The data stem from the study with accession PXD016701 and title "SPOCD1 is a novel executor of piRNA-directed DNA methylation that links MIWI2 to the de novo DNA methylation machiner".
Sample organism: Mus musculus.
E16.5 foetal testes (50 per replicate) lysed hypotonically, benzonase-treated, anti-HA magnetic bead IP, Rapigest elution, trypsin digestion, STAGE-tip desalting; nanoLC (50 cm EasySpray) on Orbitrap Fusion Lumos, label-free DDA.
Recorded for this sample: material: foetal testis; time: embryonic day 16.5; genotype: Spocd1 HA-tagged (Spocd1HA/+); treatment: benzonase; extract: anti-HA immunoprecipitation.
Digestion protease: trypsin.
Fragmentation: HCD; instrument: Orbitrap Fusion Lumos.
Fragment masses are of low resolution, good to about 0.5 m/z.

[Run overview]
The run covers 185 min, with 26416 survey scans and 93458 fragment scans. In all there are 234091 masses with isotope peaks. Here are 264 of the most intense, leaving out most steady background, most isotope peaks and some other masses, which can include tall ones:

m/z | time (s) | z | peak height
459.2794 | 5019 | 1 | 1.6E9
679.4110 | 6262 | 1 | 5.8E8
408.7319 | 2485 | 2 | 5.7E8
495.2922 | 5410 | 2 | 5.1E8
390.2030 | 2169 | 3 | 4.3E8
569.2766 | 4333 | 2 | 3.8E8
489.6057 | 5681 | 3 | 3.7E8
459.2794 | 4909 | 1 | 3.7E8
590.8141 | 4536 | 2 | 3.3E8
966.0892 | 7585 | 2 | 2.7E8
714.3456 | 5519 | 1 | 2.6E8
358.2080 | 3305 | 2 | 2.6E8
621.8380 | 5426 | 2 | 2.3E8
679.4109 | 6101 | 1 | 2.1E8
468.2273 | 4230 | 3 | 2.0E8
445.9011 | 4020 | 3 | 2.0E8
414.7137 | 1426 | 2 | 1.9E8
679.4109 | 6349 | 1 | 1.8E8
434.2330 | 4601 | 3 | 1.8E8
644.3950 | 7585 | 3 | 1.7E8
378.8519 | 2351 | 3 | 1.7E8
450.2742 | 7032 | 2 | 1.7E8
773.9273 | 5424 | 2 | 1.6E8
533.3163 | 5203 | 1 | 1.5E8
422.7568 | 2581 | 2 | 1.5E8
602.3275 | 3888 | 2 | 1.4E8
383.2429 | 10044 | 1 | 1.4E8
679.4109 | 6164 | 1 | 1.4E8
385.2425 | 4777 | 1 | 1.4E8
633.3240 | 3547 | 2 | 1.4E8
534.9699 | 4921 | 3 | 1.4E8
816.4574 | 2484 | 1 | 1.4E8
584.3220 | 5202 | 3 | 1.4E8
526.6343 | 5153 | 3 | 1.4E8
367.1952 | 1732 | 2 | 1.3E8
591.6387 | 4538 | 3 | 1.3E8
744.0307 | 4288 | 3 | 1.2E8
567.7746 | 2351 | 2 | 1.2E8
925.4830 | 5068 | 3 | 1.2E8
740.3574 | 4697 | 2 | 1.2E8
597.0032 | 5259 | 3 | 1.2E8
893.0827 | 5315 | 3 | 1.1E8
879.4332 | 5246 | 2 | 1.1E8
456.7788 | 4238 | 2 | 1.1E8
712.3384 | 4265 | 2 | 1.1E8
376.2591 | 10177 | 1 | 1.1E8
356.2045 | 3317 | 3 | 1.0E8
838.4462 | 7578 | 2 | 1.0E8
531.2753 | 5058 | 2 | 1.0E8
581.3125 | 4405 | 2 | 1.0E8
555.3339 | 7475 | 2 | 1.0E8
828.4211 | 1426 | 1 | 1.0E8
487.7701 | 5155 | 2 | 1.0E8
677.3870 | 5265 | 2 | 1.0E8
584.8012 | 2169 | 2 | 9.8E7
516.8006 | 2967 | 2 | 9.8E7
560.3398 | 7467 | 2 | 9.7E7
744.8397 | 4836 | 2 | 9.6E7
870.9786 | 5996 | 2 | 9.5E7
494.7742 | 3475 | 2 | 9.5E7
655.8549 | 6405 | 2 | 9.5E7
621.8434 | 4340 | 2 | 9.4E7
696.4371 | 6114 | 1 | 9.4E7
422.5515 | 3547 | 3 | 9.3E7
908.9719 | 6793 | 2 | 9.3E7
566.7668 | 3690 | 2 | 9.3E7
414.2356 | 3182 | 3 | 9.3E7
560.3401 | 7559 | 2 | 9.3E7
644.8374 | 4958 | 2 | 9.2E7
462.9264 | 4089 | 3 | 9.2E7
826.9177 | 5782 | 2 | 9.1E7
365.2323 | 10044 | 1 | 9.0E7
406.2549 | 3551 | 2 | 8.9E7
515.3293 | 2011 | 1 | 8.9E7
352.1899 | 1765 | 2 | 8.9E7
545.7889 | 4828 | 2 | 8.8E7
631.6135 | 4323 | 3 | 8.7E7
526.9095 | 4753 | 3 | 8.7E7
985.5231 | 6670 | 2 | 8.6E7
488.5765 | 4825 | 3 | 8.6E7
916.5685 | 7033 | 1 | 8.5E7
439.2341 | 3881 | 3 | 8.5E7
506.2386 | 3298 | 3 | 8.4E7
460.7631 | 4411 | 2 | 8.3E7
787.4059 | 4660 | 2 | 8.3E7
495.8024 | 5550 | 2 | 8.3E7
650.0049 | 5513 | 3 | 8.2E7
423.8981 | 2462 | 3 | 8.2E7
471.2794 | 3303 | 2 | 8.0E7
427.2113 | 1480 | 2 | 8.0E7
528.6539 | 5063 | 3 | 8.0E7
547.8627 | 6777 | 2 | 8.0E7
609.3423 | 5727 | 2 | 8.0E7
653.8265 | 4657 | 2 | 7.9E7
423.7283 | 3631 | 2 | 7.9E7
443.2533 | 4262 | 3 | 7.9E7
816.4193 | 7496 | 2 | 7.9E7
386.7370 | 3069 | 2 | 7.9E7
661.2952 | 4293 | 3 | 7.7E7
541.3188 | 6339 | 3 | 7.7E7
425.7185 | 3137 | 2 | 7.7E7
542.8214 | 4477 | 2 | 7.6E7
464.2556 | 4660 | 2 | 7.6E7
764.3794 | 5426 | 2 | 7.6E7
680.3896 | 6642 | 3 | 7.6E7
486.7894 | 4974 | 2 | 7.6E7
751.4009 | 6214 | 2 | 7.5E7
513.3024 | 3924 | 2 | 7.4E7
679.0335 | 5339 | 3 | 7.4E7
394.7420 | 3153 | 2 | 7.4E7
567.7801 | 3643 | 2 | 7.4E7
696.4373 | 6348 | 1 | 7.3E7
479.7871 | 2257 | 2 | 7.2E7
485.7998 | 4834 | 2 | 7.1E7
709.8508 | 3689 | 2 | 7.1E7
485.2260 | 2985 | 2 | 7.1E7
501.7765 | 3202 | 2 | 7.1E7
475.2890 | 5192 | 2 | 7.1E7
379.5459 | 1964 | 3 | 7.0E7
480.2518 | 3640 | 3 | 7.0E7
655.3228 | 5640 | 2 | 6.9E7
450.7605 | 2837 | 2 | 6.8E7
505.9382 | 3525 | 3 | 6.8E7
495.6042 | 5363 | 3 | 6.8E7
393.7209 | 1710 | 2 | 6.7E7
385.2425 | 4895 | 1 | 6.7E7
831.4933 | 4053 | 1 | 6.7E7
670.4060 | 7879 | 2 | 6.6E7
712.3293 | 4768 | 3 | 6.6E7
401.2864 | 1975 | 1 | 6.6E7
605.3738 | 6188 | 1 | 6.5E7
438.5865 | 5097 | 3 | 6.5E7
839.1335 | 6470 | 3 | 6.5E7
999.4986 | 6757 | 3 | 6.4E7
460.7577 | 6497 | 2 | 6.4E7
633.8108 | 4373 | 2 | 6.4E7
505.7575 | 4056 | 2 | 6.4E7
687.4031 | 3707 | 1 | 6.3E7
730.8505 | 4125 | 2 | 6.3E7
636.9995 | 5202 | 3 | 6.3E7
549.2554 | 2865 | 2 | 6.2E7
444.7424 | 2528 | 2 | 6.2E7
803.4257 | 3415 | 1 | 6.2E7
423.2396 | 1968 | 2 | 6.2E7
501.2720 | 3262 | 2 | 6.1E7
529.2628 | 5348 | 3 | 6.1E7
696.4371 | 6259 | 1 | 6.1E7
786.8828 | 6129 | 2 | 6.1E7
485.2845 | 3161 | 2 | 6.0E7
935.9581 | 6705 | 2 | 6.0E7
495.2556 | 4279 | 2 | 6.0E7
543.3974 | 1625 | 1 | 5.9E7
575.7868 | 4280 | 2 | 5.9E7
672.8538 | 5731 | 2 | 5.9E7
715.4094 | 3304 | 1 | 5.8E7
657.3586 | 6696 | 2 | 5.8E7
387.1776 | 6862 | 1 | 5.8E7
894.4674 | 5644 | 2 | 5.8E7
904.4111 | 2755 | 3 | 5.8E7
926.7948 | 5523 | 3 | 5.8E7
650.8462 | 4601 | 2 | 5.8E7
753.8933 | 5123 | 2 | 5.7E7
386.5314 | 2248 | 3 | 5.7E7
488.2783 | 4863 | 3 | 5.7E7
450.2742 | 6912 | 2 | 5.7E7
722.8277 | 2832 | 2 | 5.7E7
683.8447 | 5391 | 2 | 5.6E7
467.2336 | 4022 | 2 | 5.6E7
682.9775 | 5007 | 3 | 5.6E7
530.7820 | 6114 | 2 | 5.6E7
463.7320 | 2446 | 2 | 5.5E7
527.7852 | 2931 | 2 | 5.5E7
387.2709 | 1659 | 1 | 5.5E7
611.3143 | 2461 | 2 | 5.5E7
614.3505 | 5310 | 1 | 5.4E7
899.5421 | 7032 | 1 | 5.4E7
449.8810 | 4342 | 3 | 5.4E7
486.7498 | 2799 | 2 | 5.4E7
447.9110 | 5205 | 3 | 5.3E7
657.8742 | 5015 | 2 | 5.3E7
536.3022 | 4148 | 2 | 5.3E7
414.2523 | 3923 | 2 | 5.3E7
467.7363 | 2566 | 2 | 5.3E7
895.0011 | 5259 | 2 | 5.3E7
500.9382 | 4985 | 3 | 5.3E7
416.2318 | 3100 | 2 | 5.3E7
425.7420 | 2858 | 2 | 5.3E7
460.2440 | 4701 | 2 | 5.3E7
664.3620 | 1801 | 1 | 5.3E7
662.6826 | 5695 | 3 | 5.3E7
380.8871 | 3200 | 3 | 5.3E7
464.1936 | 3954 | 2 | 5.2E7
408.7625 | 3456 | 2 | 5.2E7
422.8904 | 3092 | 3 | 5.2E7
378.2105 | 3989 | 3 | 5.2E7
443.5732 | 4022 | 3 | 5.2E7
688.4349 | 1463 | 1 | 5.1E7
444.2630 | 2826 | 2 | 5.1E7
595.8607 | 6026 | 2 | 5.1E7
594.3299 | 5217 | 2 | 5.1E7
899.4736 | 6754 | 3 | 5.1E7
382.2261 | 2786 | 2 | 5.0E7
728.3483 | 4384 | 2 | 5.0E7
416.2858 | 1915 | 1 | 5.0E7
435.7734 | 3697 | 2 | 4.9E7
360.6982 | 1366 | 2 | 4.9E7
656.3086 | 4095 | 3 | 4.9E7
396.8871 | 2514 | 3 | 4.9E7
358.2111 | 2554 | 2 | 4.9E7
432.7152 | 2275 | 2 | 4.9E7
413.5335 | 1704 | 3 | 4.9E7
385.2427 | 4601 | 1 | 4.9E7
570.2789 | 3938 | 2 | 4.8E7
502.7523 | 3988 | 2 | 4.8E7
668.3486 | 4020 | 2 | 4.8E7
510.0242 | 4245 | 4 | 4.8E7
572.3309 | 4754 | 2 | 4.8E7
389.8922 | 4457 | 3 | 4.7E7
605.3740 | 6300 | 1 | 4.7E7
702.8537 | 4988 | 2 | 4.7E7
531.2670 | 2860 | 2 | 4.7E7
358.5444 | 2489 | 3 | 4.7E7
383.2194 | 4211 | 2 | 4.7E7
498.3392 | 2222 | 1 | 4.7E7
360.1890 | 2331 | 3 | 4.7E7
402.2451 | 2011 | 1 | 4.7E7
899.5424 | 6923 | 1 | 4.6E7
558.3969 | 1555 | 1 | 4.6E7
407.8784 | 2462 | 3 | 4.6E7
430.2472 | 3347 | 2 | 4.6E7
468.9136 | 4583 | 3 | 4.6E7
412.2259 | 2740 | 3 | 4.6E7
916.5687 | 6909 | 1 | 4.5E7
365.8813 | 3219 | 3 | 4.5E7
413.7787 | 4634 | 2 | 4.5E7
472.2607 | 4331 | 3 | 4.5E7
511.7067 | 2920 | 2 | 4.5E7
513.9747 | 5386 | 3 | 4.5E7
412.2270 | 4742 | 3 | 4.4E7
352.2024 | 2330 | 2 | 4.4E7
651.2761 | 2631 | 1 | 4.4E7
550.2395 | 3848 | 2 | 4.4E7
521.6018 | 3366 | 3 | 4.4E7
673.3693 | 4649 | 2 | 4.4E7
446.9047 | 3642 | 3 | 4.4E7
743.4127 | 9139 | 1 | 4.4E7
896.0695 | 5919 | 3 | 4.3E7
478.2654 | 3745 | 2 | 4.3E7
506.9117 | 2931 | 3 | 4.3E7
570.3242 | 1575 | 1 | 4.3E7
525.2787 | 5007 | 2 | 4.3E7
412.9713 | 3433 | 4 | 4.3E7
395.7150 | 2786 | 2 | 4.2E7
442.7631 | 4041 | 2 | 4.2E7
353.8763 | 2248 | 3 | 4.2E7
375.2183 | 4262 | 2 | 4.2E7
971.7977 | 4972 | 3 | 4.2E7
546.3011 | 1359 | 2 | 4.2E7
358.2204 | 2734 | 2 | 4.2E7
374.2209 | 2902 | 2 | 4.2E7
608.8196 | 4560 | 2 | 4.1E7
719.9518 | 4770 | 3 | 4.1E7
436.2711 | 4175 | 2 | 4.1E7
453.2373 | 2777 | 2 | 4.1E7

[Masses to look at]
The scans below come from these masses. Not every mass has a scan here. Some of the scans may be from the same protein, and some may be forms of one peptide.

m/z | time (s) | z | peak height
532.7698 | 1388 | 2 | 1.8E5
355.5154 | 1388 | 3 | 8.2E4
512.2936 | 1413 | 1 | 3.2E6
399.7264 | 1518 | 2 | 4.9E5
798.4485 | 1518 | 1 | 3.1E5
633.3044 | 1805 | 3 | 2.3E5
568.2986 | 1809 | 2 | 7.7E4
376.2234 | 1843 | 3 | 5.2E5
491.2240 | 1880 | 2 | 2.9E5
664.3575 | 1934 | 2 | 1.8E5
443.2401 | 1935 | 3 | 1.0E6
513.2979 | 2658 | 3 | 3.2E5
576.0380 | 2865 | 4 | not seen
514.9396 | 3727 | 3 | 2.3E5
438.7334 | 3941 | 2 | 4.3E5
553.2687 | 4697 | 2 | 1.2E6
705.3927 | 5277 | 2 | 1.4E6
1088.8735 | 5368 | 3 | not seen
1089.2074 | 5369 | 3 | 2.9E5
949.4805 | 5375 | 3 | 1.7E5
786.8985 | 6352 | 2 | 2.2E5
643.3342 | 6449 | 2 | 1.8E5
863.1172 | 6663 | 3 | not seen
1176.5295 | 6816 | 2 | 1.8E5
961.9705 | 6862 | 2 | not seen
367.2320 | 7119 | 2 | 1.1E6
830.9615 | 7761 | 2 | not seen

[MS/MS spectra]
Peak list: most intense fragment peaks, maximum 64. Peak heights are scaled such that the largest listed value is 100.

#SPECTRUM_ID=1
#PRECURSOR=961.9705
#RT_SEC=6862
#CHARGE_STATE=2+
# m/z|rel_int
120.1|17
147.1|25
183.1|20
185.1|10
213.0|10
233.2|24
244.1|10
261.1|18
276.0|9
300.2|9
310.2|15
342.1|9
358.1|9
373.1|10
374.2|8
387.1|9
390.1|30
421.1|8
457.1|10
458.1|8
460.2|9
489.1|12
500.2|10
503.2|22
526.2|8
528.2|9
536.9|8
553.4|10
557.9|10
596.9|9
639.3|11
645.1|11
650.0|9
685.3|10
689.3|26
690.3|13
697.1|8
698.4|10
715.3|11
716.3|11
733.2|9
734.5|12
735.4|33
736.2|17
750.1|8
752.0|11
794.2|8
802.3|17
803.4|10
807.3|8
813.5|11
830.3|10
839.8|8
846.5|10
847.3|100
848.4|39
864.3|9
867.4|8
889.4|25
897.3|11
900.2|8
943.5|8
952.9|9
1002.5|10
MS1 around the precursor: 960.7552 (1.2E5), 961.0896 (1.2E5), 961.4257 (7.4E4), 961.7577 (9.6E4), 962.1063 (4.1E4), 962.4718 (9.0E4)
Sequence: FLQDC[+57.0215]QELSLWINEK
Assignment confidence: very strong, 99%
Marked peaks: y1 147.1 | y2 276.0 | y3 390.1 | y4 503.2 | y5 689.3 | y6 802.3 | y7 889.4 | y8 1002.5 | b2 261.1 | y3-NH3 373.1 | a2 233.2 | p-H2O++ 952.9 | y5 isotope 690.3 | y6 isotope 803.4

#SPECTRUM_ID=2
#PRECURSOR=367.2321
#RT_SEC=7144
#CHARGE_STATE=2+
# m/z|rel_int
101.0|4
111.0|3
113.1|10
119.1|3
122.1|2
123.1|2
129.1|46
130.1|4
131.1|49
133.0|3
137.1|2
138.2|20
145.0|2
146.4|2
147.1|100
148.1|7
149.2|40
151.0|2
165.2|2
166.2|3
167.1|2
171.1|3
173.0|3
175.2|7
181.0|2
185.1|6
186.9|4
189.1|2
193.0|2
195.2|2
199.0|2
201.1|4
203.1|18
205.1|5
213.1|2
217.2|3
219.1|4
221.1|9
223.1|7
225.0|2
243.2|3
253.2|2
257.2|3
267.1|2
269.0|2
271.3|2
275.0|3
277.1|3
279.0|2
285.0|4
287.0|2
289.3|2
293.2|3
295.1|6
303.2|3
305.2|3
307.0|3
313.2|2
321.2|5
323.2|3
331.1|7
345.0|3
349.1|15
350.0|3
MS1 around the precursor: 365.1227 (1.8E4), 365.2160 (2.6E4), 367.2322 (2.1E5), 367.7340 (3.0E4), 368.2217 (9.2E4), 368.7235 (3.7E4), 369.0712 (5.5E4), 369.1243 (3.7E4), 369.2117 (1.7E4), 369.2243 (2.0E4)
Sequence: KKTATGK
Assignment confidence: very weak, 35%
Marked peaks: y1 147.1 | y3 305.2 | b2 257.2 | y1-H2O 129.1

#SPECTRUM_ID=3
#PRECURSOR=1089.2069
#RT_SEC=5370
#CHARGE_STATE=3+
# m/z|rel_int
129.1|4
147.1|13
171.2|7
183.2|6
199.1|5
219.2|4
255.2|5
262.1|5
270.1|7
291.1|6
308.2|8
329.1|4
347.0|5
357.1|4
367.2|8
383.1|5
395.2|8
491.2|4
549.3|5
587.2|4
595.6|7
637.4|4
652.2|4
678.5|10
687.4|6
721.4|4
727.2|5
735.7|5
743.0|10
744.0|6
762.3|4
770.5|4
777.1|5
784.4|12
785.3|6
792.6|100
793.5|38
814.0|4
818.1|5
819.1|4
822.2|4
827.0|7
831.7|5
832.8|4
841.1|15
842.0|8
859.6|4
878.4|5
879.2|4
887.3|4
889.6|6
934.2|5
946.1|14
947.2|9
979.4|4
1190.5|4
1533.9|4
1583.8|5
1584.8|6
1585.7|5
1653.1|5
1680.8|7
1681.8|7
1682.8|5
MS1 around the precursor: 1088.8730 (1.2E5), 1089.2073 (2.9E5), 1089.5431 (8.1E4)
Sequence: TPASSSETARPSNSPPLPPSLPLTGTAEEESR selected as M+2
Assignment confidence: strong, 90%
Marked peaks: y2 262.1 | y8 878.4 | y9 979.4 | y15 1583.8 | y15++ 792.6 | y18++ 946.1 | b2 199.1 | b3 270.1 | b4 357.1 | b14++ 687.4 | b16++ 784.4 | b17 1680.8 | b17++ 841.1 | b18++ 889.6 | b14-H2O++ 678.5 | a2 171.2 | y15 isotope 1584.8 | b17 isotope 1681.8

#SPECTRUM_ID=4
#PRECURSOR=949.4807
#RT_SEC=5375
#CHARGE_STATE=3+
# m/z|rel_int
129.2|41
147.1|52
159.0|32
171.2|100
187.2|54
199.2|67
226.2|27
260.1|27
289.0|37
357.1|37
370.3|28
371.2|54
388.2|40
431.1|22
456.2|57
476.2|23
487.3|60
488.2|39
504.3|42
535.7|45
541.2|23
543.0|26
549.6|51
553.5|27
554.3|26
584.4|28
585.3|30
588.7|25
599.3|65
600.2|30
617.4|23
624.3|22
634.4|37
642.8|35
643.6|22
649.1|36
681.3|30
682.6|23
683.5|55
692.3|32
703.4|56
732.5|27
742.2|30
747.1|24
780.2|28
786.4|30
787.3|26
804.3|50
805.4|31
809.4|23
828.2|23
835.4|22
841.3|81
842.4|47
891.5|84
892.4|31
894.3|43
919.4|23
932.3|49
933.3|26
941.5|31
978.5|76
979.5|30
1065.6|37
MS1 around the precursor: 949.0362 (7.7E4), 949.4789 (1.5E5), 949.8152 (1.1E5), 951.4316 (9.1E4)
Sequence: VVEC[+57.0215]KPQPC[+57.0215]VVSVEGLSSSTTDVQLK
Assignment confidence: very strong, 99%
Marked peaks: y1 147.1 | y2 260.1 | y3 388.2 | y4 487.3 | y6 703.4 | y7 804.3 | y9 978.5 | y10 1065.6 | y14++ 732.5 | b2 199.2 | b6++ 357.1 | b7 841.3 | b11++ 649.1 | b12++ 692.3 | b13++ 742.2 | b15++ 835.4 | y3-H2O 370.3 | a2 171.2 | b10++ or b5-NH3 599.3 | b16++ or y8 891.5 | y7 isotope 805.4 | b7 isotope 842.4 | y9 isotope 979.5

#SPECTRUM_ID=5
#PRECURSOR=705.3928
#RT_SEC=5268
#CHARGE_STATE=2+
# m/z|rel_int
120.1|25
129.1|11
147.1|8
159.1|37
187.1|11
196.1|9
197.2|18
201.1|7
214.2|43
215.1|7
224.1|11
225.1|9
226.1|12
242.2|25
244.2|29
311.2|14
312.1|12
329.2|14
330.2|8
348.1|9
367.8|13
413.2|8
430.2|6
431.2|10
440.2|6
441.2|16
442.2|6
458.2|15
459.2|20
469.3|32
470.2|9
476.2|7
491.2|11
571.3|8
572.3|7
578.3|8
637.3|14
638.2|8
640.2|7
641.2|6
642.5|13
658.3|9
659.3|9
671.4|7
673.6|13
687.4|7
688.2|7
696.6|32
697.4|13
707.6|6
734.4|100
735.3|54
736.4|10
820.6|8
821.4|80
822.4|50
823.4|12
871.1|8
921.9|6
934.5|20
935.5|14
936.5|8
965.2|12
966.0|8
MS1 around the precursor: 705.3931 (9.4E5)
Sequence: QLSFISPPAPQPK
Assignment confidence: very strong, 99%
Marked peaks: y1 147.1 | y2 244.2 | y4 469.3 | y6 637.3 | y7 734.4 | y7++ 367.8 | y8 821.4 | y9 934.5 | b2 242.2 | b3 329.2 | b4 476.2 | y1-H2O 129.1 | y2-H2O 226.1 | b2-H2O 224.1 | b3-H2O 311.2 | b4-H2O 458.2 | b4-NH3 459.2 | b5-H2O 571.3 | b6-H2O 658.3 | b6-NH3 659.3 | a2 214.2 | p-H2O++ 696.6 | immonium F 120.1 | y4 isotope 470.2 | y7 isotope 735.3 | y8 isotope 822.4 | y9 isotope 935.5

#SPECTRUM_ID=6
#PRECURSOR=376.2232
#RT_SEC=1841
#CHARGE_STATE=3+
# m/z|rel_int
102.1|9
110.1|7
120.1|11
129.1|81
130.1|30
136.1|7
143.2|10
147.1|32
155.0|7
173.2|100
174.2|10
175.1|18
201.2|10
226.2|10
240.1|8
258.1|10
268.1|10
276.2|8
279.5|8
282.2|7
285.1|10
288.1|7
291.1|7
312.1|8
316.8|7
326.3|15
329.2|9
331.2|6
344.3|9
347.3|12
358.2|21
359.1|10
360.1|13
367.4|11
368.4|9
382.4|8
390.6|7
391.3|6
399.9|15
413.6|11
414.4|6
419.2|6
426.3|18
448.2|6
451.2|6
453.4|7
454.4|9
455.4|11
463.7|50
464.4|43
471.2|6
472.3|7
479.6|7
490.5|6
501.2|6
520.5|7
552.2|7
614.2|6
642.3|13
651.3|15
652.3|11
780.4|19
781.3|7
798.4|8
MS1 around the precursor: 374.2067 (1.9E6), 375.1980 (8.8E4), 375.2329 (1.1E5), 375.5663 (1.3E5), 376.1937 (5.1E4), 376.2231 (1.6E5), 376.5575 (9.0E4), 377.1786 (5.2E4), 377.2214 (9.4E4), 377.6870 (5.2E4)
Sequence: SIKRPPTAEK
Assignment confidence: very strong, 99%
Marked peaks: y1 147.1 | y2 276.2 | y3 347.3 | y4 448.2 | y6 642.3 | y7 798.4 | y7++ 399.9 | y8++ 463.7 | y9++ 520.5 | b2 201.2 | b3 329.2 | b7 780.4 | b8++ 426.3 | y1-H2O 129.1 | y2-H2O 258.1 | a2 173.2 | b7 isotope 781.3

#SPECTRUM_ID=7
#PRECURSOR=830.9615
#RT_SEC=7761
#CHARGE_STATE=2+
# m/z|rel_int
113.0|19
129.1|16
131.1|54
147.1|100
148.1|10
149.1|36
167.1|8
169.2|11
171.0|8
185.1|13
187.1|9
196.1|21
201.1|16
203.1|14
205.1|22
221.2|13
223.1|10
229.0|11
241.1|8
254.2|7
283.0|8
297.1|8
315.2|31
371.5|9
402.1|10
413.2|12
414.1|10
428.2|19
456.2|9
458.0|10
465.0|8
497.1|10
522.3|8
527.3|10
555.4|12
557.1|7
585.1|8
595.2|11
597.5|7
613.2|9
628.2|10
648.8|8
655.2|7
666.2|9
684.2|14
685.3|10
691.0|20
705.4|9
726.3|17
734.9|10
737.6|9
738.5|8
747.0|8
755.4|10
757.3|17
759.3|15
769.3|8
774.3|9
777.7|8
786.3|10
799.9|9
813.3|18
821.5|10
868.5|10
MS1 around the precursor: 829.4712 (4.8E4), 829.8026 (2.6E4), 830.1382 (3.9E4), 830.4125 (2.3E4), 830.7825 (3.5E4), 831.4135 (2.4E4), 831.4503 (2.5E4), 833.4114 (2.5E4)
Sequence: no confident match

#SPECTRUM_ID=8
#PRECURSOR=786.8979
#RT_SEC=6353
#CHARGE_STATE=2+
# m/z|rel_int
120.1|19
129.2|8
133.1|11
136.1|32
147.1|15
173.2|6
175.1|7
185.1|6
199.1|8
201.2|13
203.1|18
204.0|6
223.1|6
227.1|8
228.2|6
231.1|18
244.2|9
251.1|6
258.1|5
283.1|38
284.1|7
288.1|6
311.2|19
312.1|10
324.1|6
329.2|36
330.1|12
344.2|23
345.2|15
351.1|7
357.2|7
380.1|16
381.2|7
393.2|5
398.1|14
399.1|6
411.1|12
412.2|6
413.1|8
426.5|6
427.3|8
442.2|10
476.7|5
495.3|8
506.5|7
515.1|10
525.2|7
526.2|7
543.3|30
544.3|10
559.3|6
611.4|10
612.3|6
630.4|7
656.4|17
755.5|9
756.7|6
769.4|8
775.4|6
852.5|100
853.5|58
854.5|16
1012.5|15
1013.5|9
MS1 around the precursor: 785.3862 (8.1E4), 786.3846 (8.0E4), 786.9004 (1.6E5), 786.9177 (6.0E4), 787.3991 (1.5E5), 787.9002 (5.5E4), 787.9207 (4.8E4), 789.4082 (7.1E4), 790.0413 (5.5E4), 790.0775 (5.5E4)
Sequence: YFSYC[+57.0215]PVITIPGR
Assignment confidence: very strong, 99%
Marked peaks: y1 175.1 | y3 329.2 | y4 442.2 | y5 543.3 | y6 656.4 | y7 755.5 | y8 852.5 | y9 1012.5 | b2 311.2 | b3 398.1 | y5-H2O 525.2 | y5-NH3 526.2 | b3-H2O 380.1 | a2 283.1 | immonium F 120.1 | y5 isotope 544.3 | y8 isotope 853.5 | y9 isotope 1013.5

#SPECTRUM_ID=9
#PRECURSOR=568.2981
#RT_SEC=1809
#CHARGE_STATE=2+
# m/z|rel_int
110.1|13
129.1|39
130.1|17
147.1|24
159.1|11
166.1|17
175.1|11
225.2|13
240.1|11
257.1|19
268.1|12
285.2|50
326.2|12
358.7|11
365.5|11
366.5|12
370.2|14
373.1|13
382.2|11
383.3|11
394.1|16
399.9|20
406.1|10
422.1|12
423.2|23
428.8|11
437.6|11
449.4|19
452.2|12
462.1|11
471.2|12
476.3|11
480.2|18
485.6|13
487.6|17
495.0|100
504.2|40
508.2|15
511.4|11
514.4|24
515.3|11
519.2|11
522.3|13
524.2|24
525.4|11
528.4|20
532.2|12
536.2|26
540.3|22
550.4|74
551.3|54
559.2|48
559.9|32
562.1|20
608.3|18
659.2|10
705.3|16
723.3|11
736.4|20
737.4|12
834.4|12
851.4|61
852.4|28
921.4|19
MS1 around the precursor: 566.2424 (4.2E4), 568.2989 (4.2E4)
Sequence: FHDKGKFEK
Assignment confidence: very strong, 99%
Marked peaks: y1 147.1 | y3 423.2 | y4 551.3 | y5 608.3 | y6 736.4 | y7 851.4 | y8++ 495.0 | b2 285.2 | b4 528.4 | y1-H2O 129.1 | y3-NH3 406.1 | y7-NH3 834.4 | b3-H2O 382.2 | a2 257.1 | p-H2O++ 559.2 | immonium H 110.1 | y6 isotope 737.4 | y7 isotope 852.4

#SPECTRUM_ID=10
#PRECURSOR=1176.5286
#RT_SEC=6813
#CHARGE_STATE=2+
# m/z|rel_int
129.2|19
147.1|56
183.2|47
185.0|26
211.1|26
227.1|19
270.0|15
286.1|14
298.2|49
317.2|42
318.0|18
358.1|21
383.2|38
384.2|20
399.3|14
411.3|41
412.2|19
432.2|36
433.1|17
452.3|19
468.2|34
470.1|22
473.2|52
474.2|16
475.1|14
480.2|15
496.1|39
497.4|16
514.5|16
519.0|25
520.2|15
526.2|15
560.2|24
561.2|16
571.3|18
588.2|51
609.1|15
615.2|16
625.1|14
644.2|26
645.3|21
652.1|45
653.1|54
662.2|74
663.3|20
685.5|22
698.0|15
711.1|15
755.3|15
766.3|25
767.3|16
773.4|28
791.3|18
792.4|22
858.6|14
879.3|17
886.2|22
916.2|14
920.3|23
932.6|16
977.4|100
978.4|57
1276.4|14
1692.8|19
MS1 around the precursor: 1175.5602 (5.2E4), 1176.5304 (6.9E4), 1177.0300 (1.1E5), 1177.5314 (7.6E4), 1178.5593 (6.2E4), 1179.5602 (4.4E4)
Sequence: ESSPLFDDGQLWGEETEDGIK
Assignment confidence: very strong, 99%
Marked peaks: y1 147.1 | y3 317.2 | y4 432.2 | y5 561.2 | y6 662.2 | y7 791.3 | y8 920.3 | y9 977.4 | y11 1276.4 | y1-H2O 129.2 | y7-H2O 773.4 | b3-H2O 286.1 | b4-H2O 383.2 | b5-H2O 496.1 | y6 isotope 663.3 | y9 isotope 978.4

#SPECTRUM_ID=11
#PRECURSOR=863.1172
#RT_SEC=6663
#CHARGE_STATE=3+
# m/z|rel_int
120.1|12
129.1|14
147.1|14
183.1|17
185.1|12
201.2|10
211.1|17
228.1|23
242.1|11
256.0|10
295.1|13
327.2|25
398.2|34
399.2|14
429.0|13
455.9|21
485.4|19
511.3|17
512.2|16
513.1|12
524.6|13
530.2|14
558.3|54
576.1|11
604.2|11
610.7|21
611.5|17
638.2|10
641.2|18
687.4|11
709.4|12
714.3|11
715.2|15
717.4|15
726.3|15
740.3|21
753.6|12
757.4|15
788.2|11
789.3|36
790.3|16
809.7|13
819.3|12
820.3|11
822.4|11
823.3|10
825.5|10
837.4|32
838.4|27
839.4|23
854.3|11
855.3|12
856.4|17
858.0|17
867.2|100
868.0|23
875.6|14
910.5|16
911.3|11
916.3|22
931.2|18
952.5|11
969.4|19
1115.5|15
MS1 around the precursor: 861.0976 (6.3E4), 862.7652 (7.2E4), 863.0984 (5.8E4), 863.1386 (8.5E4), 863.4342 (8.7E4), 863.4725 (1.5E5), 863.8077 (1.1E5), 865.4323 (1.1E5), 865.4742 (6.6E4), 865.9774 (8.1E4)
Sequence: LPIGNTIQPSQAATFMNDAIEKAR selected as M+1
Assignment confidence: weak, 55%
Marked peaks: y6 687.4 | y8 916.3 | y16++ 875.6 | b2 211.1 | b7 709.4 | b8 837.4 | y2-H2O 228.1 | a2 183.1 | immonium F 120.1

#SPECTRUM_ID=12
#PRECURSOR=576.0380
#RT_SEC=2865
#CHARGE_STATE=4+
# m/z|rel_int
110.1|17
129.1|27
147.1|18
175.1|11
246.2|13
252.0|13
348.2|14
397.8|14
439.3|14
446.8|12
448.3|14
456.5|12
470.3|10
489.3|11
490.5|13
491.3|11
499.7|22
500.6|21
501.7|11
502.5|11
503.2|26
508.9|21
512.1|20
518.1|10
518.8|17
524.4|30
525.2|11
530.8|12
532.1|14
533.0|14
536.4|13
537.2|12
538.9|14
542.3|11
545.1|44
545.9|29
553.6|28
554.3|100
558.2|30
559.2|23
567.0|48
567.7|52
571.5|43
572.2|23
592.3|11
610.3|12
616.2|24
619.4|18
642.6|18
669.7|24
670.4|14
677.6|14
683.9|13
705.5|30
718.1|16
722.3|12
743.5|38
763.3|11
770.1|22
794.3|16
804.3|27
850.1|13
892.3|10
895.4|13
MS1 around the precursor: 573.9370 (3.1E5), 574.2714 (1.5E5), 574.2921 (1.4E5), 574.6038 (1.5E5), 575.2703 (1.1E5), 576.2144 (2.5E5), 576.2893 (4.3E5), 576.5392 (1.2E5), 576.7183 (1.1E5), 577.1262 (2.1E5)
Sequence: no reliable match

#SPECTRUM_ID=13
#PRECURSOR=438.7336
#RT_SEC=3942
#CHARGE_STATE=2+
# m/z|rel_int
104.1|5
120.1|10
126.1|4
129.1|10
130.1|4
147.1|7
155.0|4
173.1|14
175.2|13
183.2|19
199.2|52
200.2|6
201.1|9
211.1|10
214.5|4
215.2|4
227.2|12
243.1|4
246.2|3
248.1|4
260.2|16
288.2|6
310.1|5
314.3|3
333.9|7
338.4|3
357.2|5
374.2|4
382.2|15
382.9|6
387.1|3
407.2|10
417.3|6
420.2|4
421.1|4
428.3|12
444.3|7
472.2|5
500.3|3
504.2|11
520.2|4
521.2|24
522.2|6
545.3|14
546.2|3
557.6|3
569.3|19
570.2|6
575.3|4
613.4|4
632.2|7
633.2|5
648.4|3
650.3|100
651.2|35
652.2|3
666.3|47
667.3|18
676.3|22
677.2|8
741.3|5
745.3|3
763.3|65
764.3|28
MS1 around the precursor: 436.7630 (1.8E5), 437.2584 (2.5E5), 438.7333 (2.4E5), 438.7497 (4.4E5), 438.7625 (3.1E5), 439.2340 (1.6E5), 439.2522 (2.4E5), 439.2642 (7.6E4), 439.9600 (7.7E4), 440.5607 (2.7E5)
Sequence: LSMQELR
Assignment confidence: strong, 95%
Marked peaks: y1 175.2 | y2 288.2 | y3 417.3 | y4 545.3 | y5 676.3 | y6 763.3 | y6++ 382.2 | b2 201.1 | y6-H2O 745.3 | b2-H2O 183.2 | a2 173.1 | immonium M 104.1 | y4 isotope 546.2 | y5 isotope 677.2 | y6 isotope 764.3

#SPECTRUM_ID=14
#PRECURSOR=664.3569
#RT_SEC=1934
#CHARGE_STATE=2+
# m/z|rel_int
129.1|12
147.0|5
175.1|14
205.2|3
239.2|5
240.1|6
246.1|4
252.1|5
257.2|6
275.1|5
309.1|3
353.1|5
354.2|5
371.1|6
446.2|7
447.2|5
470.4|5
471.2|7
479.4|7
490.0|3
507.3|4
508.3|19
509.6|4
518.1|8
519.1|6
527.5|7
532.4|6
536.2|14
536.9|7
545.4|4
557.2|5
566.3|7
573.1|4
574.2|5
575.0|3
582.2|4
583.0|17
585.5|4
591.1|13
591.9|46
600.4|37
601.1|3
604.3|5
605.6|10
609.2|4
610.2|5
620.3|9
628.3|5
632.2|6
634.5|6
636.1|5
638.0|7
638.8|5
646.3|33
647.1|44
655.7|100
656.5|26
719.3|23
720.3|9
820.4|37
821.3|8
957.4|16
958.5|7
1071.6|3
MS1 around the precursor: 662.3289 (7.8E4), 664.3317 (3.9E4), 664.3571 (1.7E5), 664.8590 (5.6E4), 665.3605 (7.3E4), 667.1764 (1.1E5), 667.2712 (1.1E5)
Sequence: KQNHTSSVSIAR
Assignment confidence: very strong, 99%
Marked peaks: y1 175.1 | y2 246.1 | y4 446.2 | y5 545.4 | y6 632.2 | y7 719.3 | y8 820.4 | y9 957.4 | y9++ 479.4 | y10 1071.6 | y10++ 536.2 | y11++ 600.4 | b2 257.2 | b3 371.1 | b4 508.3 | b5 609.2 | b2-H2O 239.2 | b2-NH3 240.1 | b3-H2O 353.1 | b5-H2O 591.1 | p-H2O++ 655.7 | y7 isotope 720.3 | y8 isotope 821.3 | y9 isotope 958.5

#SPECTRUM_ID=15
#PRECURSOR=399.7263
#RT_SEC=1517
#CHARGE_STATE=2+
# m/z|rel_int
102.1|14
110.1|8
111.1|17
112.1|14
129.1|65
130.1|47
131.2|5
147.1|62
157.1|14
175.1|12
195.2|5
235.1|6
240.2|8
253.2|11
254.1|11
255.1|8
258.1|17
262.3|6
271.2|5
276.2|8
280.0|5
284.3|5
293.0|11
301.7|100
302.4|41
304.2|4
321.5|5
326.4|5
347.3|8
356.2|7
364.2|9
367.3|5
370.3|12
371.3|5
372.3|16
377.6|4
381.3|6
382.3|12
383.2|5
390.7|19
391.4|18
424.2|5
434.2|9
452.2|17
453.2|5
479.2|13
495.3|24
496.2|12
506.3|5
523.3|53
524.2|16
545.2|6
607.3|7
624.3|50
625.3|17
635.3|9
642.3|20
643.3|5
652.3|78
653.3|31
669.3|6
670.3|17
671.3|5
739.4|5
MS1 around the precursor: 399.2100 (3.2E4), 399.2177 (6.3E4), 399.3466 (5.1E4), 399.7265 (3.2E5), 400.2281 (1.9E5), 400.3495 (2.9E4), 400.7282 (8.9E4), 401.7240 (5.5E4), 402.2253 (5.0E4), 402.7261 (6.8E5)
Compared with scan 6, this peptide measures about 328.21 Da lighter. The peaks in common include scan 6's y1, y2 and y6. Shifted by that mass: that scan's b7 to 452.2 (b4 here).
Sequence: RPPTAEK
Assignment confidence: very strong, 99%
Marked peaks: y1 147.1 | y2 276.2 | y5 545.2 | y6 642.3 | b2 254.1 | b4 452.2 | b5 523.3 | b6 652.3 | y2-H2O 258.1 | b4-H2O 434.2 | b5-NH3 506.3 | b6-NH3 635.3 | a1 129.1 | a4 424.2 | a5 495.3 | p-H2O++ 390.7 | b4 isotope 453.2 | b5 isotope 524.2 | y6 isotope 643.3 | b6 isotope 653.3

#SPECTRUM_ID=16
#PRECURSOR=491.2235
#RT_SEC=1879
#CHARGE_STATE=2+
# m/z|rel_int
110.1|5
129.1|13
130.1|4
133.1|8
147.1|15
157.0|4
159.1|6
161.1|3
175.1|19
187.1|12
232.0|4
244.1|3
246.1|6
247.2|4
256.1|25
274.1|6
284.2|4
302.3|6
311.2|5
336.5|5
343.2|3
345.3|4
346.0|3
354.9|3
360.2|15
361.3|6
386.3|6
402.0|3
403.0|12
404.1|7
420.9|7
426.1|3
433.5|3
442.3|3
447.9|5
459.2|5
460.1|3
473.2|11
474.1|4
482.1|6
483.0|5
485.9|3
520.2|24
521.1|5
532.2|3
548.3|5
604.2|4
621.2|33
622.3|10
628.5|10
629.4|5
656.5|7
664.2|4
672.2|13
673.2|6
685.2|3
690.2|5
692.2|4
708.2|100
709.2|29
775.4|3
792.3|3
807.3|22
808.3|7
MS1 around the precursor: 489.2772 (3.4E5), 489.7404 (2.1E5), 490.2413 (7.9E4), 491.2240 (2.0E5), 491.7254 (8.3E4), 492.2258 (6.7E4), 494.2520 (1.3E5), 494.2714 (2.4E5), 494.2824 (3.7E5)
Sequence: SSVSTC[+57.0215]GAGR
Assignment confidence: very strong, 99%
Marked peaks: y2 232.0 | y4 360.2 | y5 520.2 | y6 621.2 | y7 708.2 | b3 274.1 | b6 622.3 | y7-H2O 690.2 | b3-H2O 256.1 | a2 147.1 | a3 246.1 | y1 or b2 175.1 | y8 or b9 807.3 | y5 isotope 521.1 | y7 isotope 709.2

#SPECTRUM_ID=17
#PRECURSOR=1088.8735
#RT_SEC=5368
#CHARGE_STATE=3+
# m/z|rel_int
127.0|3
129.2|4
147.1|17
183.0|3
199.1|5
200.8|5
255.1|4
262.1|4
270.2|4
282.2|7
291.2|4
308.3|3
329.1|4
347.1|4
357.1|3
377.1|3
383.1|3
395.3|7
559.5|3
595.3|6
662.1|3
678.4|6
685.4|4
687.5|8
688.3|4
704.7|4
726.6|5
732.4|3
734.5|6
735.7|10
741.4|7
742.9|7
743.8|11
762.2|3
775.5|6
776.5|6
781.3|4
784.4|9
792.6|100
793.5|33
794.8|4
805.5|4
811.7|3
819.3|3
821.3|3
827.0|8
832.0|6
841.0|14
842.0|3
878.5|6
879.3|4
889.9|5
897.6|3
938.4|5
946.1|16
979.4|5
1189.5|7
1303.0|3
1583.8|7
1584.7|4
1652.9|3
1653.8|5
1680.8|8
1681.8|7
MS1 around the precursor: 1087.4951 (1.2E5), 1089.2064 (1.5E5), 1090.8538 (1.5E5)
Sequence: TPASSSETARPSNSPPLPPSLPLTGTAEEESR selected as M+1
Assignment confidence: very strong, 99%
Marked peaks: y2 262.1 | y7 821.3 | y8 878.5 | y9 979.4 | y11 1189.5 | y11++ 595.3 | y14++ 743.8 | y15 1583.8 | y15++ 792.6 | y17++ 897.6 | y18++ 946.1 | b2 199.1 | b3 270.2 | b4 357.1 | b14++ 687.5 | b15++ 735.7 | b16++ 784.4 | b17 1680.8 | b17++ 841.0 | b17-H2O++ 832.0 | y15 isotope 1584.7 | b17 isotope 1681.8

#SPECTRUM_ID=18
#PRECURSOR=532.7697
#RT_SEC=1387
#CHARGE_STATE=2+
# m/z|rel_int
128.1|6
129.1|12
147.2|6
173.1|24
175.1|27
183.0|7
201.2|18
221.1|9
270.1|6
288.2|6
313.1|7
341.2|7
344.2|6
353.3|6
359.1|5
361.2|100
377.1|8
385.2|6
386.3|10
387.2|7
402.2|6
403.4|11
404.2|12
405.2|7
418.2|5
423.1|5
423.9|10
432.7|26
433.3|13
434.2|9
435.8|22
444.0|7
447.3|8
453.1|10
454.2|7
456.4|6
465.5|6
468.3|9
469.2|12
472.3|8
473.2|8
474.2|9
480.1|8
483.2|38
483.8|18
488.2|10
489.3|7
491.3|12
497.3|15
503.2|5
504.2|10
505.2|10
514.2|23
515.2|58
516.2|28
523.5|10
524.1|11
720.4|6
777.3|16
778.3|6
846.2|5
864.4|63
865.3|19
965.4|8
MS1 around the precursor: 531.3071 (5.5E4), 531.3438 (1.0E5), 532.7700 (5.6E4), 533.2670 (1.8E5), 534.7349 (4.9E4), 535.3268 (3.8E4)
Sequence: VTSGSADRGSK
Assignment confidence: very strong, 99%
Marked peaks: y1 147.2 | y4 447.3 | y7 720.4 | y8 777.3 | y9 864.4 | y9++ 432.7 | y10 965.4 | y10++ 483.2 | b2 201.2 | b3 288.2 | b6 503.2 | y1-H2O 129.1 | b2-H2O 183.0 | b3-H2O 270.1 | a2 173.1 | y8 isotope 778.3 | y9 isotope 865.3

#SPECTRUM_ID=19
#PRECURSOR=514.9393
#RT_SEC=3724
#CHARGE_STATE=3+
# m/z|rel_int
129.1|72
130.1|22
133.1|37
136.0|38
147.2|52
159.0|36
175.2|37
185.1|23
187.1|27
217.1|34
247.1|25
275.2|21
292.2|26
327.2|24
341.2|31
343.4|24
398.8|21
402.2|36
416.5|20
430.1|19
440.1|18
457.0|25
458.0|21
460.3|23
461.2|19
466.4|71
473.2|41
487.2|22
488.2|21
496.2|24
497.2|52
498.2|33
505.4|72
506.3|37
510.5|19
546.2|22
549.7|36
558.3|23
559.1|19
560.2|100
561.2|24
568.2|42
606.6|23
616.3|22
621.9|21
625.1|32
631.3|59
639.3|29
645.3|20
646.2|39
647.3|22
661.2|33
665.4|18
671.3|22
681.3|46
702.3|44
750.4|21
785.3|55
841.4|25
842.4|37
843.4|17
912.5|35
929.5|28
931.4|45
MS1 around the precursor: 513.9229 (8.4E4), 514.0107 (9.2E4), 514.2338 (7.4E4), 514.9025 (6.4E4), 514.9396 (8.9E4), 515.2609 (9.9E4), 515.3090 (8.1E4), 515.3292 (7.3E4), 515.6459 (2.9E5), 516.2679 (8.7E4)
Sequence: KPVNELC[+57.0215]AASALNR
Assignment confidence: very strong, 99%
Marked peaks: y1 175.2 | y3 402.2 | y4 473.2 | y5 560.2 | y6 631.3 | y7 702.3 | b5 568.2 | b6 681.3 | b6++ 341.2 | b7 841.4 | b8 912.5 | b8++ 457.0 | y5 isotope 561.2

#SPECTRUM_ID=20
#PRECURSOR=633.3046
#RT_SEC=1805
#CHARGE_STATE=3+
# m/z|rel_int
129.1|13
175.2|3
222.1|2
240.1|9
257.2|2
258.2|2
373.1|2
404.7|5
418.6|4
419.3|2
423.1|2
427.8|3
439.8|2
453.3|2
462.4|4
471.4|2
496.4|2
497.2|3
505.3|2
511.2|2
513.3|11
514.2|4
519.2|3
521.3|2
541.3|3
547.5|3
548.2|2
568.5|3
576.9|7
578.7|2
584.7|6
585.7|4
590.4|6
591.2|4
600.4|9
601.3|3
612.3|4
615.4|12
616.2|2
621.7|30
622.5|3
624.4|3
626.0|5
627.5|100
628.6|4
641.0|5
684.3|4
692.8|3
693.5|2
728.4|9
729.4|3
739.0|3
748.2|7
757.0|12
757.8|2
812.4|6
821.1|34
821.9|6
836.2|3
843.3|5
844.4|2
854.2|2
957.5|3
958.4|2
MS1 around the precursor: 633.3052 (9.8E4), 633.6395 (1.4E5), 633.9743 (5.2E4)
Sequence: EKKEDSHSNDQSPQIR
Assignment confidence: very strong, 99%
Marked peaks: y1 175.2 | y4 513.3 | y5 600.4 | y6 728.4 | y7 843.3 | y8 957.5 | y13++ 757.0 | y14++ 821.1 | b12++ 693.5 | b2-H2O 240.1 | b4-H2O 497.2 | b5-H2O 612.3 | p-H2O+++ 627.5 | y4 isotope 514.2 | y5 isotope 601.3 | y6 isotope 729.4 | y7 isotope 844.4 | y8 isotope 958.4

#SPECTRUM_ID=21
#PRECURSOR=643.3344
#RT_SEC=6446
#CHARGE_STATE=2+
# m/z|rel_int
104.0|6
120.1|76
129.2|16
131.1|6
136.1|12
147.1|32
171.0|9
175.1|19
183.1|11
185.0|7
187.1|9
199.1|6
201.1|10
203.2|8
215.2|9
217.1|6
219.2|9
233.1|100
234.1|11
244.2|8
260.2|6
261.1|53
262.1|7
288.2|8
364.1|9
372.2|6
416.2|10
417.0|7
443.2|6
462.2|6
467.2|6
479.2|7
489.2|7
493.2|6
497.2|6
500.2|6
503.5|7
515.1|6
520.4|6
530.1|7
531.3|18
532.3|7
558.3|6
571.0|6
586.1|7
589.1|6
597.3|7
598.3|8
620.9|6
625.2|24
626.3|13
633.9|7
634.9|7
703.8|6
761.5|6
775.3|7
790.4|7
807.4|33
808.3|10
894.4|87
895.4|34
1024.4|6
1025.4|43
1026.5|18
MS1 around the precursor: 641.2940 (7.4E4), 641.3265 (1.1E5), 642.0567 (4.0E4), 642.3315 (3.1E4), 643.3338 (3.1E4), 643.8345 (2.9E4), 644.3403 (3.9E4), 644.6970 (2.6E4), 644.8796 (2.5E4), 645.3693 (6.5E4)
Sequence: FLMSYLNEIR
Assignment confidence: very strong, 99%
Marked peaks: y1 175.1 | y2 288.2 | y4 531.3 | y6 807.4 | y7 894.4 | y8 1025.4 | b2 261.1 | b4 479.2 | y6-NH3 790.4 | a2 233.1 | a3 364.1 | immonium M 104.0 | immonium Y 136.1 | y4 isotope 532.3 | y6 isotope 808.3 | y7 isotope 895.4 | y8 isotope 1026.5

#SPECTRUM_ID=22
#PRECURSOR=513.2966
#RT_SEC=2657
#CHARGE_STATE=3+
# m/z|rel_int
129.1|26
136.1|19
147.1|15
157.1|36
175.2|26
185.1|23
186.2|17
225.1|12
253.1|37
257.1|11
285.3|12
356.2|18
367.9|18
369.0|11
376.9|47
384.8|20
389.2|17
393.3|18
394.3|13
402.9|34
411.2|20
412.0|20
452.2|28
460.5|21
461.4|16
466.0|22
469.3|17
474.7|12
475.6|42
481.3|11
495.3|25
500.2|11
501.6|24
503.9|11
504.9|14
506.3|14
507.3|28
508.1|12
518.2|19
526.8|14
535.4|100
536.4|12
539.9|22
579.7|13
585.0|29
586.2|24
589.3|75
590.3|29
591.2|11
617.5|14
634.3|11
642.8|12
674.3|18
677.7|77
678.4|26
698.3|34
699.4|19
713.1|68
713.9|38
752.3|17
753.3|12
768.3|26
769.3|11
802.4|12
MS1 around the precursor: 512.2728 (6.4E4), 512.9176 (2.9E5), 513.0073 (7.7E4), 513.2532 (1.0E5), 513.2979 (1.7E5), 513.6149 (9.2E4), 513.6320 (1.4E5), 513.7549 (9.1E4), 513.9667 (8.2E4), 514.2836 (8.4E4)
Sequence: KQLSFISPPAPQPK
Assignment confidence: weak, 45%
Marked peaks: y1 147.1 | y4 469.3 | y7++ 367.9 | y8++ 411.2 | y11++ 585.0 | b2 257.1 | b7++ 402.9 | b10++ 535.4 | y1-H2O or b2++ 129.1

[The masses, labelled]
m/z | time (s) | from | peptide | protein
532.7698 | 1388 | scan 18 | VTSGSADRGSK | Glyr1
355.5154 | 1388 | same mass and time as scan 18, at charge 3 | VTSGSADRGSK | Glyr1
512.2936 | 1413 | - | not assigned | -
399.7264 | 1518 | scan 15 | RPPTAEK | Eml4
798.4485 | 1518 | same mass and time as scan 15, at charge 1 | RPPTAEK | Eml4
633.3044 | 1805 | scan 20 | EKKEDSHSNDQSPQIR | Eml4
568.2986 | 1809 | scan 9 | FHDKGKFEK | Prpf3
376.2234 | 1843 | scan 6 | SIKRPPTAEK | Eml4
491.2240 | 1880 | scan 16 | SSVSTC[+57.0215]GAGR | Ndc80
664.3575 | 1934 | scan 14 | KQNHTSSVSIAR | Eml4
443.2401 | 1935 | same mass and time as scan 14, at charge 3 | KQNHTSSVSIAR | Eml4
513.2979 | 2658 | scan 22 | KQLSFISPPAPQPK (only a guess) | Prpf3, if the peptide is right
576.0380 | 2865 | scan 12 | not assigned | -
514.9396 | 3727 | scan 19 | KPVNELC[+57.0215]AASALNR | Tgfbrap1
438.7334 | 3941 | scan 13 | LSMQELR | Ndc80
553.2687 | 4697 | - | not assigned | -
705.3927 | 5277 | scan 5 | QLSFISPPAPQPK | Prpf3
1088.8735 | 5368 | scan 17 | TPASSSETARPSNSPPLPPSLPLTGTAEEESR selected as M+1 | Eml4
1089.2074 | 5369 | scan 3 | TPASSSETARPSNSPPLPPSLPLTGTAEEESR selected as M+2 | Eml4
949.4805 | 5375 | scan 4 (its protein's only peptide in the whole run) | VVEC[+57.0215]KPQPC[+57.0215]VVSVEGLSSSTTDVQLK | Rbm33 (rests on one peptide)
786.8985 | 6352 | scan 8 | YFSYC[+57.0215]PVITIPGR | Dhx57
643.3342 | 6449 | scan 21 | FLMSYLNEIR | Tgfbrap1
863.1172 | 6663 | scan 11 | LPIGNTIQPSQAATFMNDAIEKAR selected as M+1 (uncertain) | Prpf3, if the peptide is right
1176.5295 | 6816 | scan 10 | ESSPLFDDGQLWGEETEDGIK | Ndc80
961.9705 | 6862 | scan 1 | FLQDC[+57.0215]QELSLWINEK | Sptbn1
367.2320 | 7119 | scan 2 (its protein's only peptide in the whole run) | KKTATGK (only a guess) | Predicted gene 8777 (A0ABA7IXB5), if the peptide is right (rests on one peptide)
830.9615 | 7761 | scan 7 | not assigned | -

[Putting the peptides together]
- Scans 3, 6, 14, 15, 17 and 20: 5 peptides of Echinoderm microtubule-associated protein-like 4 (Eml4, Q3UMY5). These scans cover residues 92-103, 127-142, 171-180 and 895-926 of its 988 residues.
- Scans 5 and 9: 2 peptides of U4/U6 small nuclear ribonucleoprotein Prp3 (Prpf3, Q922U1). These scans cover residues 159-171 and 329-337 of its 683 residues. Scans 11 and 22 may belong here too.
- Scans 10, 13 and 16: 3 peptides of Kinetochore protein NDC80 homolog (Ndc80, Q9D0F1). These scans cover residues 4-20 and 200-220 of its 642 residues.
- Scans 19 and 21: 2 peptides of Transforming growth factor-beta receptor-associated protein 1 (Tgfbrap1, Q3UR70). These scans cover residues 77-90 and 427-436 of its 860 residues.